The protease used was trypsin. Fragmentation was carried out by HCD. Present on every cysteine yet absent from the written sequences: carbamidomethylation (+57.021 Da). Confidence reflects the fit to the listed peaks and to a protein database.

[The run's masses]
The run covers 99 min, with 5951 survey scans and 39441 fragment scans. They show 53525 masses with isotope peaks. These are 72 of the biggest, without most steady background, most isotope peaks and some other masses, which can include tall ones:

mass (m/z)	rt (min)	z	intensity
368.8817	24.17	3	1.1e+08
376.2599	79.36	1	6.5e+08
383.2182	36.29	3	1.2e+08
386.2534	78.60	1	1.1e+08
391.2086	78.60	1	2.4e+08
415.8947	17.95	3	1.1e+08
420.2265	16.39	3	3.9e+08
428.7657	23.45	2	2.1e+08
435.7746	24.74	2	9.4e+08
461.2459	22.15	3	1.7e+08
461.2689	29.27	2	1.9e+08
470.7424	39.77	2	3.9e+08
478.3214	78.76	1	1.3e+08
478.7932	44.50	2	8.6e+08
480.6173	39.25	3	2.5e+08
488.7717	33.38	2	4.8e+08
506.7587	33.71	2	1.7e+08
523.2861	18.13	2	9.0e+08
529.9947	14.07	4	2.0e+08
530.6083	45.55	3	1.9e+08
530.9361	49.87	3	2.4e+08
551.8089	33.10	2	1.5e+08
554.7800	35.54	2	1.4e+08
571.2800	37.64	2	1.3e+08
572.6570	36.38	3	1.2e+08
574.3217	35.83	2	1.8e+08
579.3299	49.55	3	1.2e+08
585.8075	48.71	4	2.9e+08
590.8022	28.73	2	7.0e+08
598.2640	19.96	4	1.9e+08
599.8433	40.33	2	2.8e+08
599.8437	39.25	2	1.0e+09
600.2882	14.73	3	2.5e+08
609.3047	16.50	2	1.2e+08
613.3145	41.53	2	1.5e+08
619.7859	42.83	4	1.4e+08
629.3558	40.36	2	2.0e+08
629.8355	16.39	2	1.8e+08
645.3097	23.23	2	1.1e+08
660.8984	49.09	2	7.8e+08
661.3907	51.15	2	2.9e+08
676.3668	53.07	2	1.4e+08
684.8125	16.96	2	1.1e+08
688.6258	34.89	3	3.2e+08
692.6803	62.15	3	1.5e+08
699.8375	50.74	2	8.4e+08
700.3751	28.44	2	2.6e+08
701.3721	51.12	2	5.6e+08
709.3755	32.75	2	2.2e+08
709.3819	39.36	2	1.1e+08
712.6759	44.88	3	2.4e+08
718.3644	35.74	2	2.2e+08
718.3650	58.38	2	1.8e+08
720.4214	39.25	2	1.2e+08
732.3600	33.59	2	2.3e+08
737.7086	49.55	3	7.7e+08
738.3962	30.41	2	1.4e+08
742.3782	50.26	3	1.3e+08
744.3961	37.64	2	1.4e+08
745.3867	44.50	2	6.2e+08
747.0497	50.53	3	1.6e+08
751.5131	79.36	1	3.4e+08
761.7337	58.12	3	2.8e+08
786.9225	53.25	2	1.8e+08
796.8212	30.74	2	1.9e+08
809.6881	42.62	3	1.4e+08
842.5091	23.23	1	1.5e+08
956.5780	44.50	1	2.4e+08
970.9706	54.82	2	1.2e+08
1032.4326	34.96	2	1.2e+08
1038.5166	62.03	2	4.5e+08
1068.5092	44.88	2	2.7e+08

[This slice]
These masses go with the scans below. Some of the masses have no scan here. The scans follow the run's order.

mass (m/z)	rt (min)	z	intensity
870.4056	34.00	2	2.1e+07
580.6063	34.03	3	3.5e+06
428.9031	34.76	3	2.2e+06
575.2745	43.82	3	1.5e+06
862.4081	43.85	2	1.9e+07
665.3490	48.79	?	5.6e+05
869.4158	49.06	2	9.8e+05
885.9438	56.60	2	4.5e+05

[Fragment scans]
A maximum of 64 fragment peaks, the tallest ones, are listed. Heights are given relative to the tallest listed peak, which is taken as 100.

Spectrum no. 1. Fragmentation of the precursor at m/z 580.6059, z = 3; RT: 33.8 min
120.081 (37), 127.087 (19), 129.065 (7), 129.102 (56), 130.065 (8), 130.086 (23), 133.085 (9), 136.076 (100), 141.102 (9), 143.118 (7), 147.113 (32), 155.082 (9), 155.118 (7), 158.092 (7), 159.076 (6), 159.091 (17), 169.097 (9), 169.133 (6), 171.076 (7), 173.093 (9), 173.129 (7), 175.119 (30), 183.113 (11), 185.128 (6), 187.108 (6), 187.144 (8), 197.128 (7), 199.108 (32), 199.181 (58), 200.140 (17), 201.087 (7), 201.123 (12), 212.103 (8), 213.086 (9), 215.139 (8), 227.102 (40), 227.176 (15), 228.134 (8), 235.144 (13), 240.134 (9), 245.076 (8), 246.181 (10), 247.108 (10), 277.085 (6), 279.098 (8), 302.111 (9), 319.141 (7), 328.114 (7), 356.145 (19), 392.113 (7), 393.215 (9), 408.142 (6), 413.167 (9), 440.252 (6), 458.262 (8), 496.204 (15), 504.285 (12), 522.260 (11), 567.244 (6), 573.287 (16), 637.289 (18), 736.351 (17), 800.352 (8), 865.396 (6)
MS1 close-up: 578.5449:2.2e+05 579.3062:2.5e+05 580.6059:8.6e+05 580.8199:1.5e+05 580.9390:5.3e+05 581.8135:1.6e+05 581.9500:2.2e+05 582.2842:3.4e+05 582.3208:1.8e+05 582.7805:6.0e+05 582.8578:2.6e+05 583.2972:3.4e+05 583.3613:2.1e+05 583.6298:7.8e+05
Annotation: 129.102: y1-H2O, 130.086: y1-NH3, 136.076: imm(Y), 147.113: y1, 199.181: a2, 227.176: b2, 246.181: y2, 319.141: y5++, 356.145: int. PEE, 392.113: int. DEM(ox), 393.215: y3, 408.142: int. EYD, 413.167: int. PEEG, 458.262: y4-CH4SO, 522.260: y4, 573.287: y5-CH4SO, 637.289: y5, 736.351: y6-CH4SO, 800.352: y6, 865.396: y7-CH4SO
Assignment: LLPEEGTAEYDEM(ox)VK (0.99)

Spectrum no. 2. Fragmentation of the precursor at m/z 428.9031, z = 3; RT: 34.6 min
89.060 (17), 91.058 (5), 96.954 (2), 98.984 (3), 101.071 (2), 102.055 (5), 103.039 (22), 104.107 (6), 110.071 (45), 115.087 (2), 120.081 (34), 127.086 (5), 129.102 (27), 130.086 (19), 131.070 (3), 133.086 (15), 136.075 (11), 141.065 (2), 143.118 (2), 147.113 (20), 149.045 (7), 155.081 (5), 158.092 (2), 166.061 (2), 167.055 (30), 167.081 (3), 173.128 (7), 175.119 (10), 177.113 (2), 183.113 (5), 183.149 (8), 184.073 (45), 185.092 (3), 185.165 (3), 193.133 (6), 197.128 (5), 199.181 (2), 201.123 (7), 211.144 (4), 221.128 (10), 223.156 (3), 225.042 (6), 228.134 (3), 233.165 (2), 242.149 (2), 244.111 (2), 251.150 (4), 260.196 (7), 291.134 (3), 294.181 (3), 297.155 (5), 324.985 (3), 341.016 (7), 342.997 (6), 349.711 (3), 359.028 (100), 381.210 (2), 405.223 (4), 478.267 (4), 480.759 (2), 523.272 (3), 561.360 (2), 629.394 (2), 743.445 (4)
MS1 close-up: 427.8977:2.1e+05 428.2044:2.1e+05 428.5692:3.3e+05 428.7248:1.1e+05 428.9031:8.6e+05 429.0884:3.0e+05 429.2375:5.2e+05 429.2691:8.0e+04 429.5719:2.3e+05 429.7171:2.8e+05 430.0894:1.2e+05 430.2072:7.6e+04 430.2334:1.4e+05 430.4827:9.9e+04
Annotation: 110.071: imm(H), 120.081: imm(F), 129.102: y1-H2O, 130.086: y1-NH3, 147.113: y1, 260.196: y2, 349.711: y6++, 480.759: y8++, 561.360: y5
Assignment: NPLFDHTTVLK (0.95)

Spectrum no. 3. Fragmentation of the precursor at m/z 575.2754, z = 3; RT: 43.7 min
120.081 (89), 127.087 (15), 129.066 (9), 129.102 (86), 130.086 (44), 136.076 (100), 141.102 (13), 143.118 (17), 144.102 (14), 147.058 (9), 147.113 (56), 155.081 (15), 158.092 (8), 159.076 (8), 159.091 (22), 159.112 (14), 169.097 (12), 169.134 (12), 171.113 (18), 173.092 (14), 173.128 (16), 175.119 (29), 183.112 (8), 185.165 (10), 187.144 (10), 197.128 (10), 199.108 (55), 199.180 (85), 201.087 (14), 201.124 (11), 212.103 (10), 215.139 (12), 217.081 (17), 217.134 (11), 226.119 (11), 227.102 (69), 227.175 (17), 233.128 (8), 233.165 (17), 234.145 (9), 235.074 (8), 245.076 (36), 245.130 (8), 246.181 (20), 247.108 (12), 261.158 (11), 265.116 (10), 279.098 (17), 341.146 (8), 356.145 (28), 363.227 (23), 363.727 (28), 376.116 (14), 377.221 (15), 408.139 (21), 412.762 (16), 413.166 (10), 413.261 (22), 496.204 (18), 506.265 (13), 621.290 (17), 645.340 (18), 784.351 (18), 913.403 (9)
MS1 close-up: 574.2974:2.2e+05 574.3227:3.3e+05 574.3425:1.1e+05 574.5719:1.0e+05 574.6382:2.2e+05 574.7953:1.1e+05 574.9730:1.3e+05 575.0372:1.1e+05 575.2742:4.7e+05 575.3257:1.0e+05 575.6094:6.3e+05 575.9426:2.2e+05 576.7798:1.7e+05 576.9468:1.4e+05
Against scan 1, this peptide measures about 15.99 Da lighter. Recurring here: scan 1's b2, y1 and y2. Shifted by that mass: that scan's y3 to 377.221, y4 to 506.265, y5 to 621.290, y6 to 784.351.
Annotation: 129.102: y1-H2O, 130.086: y1-NH3, 136.076: imm(Y), 147.113: y1, 199.180: a2, 227.175: b2, 246.181: y2, 356.145: int. PEE, 376.116: int. DEM, 377.221: y3, 408.139: int. EYD, 413.166: int. PEEG, 506.265: y4, 621.290: y5, 784.351: y6, 913.403: y7
Assignment: LLPEEGTAEYDEMVK (0.99)

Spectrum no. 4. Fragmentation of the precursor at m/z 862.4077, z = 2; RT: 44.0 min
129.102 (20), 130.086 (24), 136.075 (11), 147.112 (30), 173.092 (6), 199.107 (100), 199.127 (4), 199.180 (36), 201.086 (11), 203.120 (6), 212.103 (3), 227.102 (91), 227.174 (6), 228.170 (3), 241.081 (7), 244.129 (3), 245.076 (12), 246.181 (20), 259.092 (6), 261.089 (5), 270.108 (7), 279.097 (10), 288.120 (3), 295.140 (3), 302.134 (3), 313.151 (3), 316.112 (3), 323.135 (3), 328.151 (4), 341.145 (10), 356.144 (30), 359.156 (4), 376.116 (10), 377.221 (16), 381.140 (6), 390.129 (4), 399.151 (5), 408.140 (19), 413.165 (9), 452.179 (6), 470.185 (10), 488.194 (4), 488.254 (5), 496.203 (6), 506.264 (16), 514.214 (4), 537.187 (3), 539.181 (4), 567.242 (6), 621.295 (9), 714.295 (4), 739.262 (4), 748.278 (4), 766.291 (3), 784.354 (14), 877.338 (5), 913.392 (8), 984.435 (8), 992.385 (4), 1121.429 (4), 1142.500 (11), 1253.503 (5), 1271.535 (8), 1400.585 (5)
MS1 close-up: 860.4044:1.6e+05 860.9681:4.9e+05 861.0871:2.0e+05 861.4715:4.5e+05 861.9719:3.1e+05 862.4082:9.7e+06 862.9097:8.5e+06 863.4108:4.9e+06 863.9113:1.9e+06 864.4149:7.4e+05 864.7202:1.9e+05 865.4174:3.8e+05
The same neutral mass as scan 3, at another charge and at about the same time. The peaks in common include that scan's b2, y1, y2, y3, y4, y5, y6 and y7.
Annotation: 129.102: y1-H2O, 130.086: y1-NH3, 136.075: imm(Y), 147.112: y1, 199.180: a2, 227.174: b2, 228.170: y2-H2O, 246.181: y2, 270.108: int. EGT-H2O, 288.120: int. EGT, 302.134: int. TAE, 316.112: int. EEG, 356.144: int. PEE, 359.156: int. EGTA, 376.116: int. DEM, 377.221: y3, 390.129: int. EYD-H2O, 408.140: int. EYD, 413.165: int. PEEG, 488.254: y4-H2O, 506.264: y4, 514.214: int. PEEGT, 539.181: int. YDEM, 621.295: y5, 784.354: y6, 913.392: y7, 984.435: y8, 1142.500: y10, 1271.535: y11, 1400.585: y12
Assignment: LLPEEGTAEYDEMVK (0.99)

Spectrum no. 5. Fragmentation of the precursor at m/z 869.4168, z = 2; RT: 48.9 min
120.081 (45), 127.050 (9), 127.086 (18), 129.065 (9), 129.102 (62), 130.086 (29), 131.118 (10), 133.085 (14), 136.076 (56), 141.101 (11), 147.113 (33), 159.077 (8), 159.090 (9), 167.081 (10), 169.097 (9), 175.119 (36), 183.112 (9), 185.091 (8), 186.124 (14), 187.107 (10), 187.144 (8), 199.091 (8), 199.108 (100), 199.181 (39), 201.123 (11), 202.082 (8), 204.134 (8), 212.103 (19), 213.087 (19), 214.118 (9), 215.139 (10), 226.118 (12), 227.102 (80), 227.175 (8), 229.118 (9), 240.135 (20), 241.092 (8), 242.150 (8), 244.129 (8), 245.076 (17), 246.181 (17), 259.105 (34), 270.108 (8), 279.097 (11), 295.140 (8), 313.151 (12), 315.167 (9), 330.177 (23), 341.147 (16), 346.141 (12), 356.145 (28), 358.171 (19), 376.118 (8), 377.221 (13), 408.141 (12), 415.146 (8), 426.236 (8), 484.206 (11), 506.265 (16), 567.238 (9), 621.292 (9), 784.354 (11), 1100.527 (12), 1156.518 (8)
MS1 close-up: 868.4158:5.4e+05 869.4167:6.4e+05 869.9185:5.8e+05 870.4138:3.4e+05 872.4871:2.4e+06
Against scan 3, this peptide measures about 14.01 Da heavier. Shared peaks include scan 3's b2, y1, y2, y3, y4, y5 and y6.
Annotation: 129.102: y1-H2O, 130.086: y1-NH3, 136.076: imm(Y), 147.113: y1, 199.181: a2, 227.175: b2, 246.181: y2, 356.145: int. PEE, 376.118: int. DEM, 377.221: y3, 408.141: int. YDE, 506.265: y4, 621.292: y5, 784.354: y6, 1156.518: y10
Assignment: LLPEEGTAE(me)YDEMVK (0.80); anything else (0.20)

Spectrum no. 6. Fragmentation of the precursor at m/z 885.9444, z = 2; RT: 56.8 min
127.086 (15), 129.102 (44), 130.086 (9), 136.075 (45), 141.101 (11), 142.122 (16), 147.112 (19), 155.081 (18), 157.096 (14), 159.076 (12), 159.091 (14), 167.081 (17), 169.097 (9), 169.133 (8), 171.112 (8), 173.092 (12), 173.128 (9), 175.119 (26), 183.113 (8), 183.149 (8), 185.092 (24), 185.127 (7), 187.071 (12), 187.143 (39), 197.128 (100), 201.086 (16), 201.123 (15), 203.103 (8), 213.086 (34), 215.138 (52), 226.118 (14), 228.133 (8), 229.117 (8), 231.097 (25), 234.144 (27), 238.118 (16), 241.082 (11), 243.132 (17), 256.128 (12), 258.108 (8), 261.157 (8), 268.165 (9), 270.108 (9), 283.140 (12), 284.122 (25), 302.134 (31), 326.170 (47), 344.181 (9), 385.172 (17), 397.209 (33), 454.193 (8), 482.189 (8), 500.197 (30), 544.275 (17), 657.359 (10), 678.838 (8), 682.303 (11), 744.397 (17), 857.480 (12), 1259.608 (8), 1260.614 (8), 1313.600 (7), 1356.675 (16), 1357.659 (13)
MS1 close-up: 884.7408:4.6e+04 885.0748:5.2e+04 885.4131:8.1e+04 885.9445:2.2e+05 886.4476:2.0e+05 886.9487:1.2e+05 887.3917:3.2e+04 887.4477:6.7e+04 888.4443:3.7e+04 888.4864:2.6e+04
Annotation: 129.102: y1-H2O, 130.086: y1-NH3, 136.075: imm(Y), 141.101: int. AP-CO, 147.112: y1, 157.096: int. PS-CO, 159.076: int. SA, 167.081: int. PS-H2O, 169.097: int. AP, 173.092: int. EA-CO, 173.128: int. LS-CO, 183.113: int. LS-H2O, 185.092: int. PS, 187.143: a2, 197.128: b2-H2O, 201.086: int. EA, 201.123: int. LS, 203.103: int. TE-CO, 213.086: int. TE-H2O, 215.138: b2, 229.117: int. DL, 231.097: int. TE, 234.144: y2, 238.118: int. APS-H2O, 256.128: int. APS, 261.157: int. LF, 284.122: int. TEA-H2O, 302.134: int. TEA, 326.170: b3-H2O, 344.181: b3, 385.172: int. EAPS, 397.209: y3, 500.197: int. PSAED, 544.275: y4, 657.359: y5, 678.838: y12++, 744.397: y6, 857.480: y7, 1259.608: y11, 1260.614: y11 isotope, 1356.675: y12
Assignment: ITEAPSAEDLSLFYSK (0.99)

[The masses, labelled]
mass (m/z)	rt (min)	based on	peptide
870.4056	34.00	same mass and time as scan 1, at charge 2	LLPEEGTAEYDEM(ox)VK
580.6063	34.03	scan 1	LLPEEGTAEYDEM(ox)VK
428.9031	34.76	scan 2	NPLFDHTTVLK
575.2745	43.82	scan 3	LLPEEGTAEYDEMVK
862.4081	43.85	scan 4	LLPEEGTAEYDEMVK
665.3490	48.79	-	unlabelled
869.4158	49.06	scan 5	LLPEEGTAE(me)YDEMVK (uncertain)
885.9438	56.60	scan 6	ITEAPSAEDLSLFYSK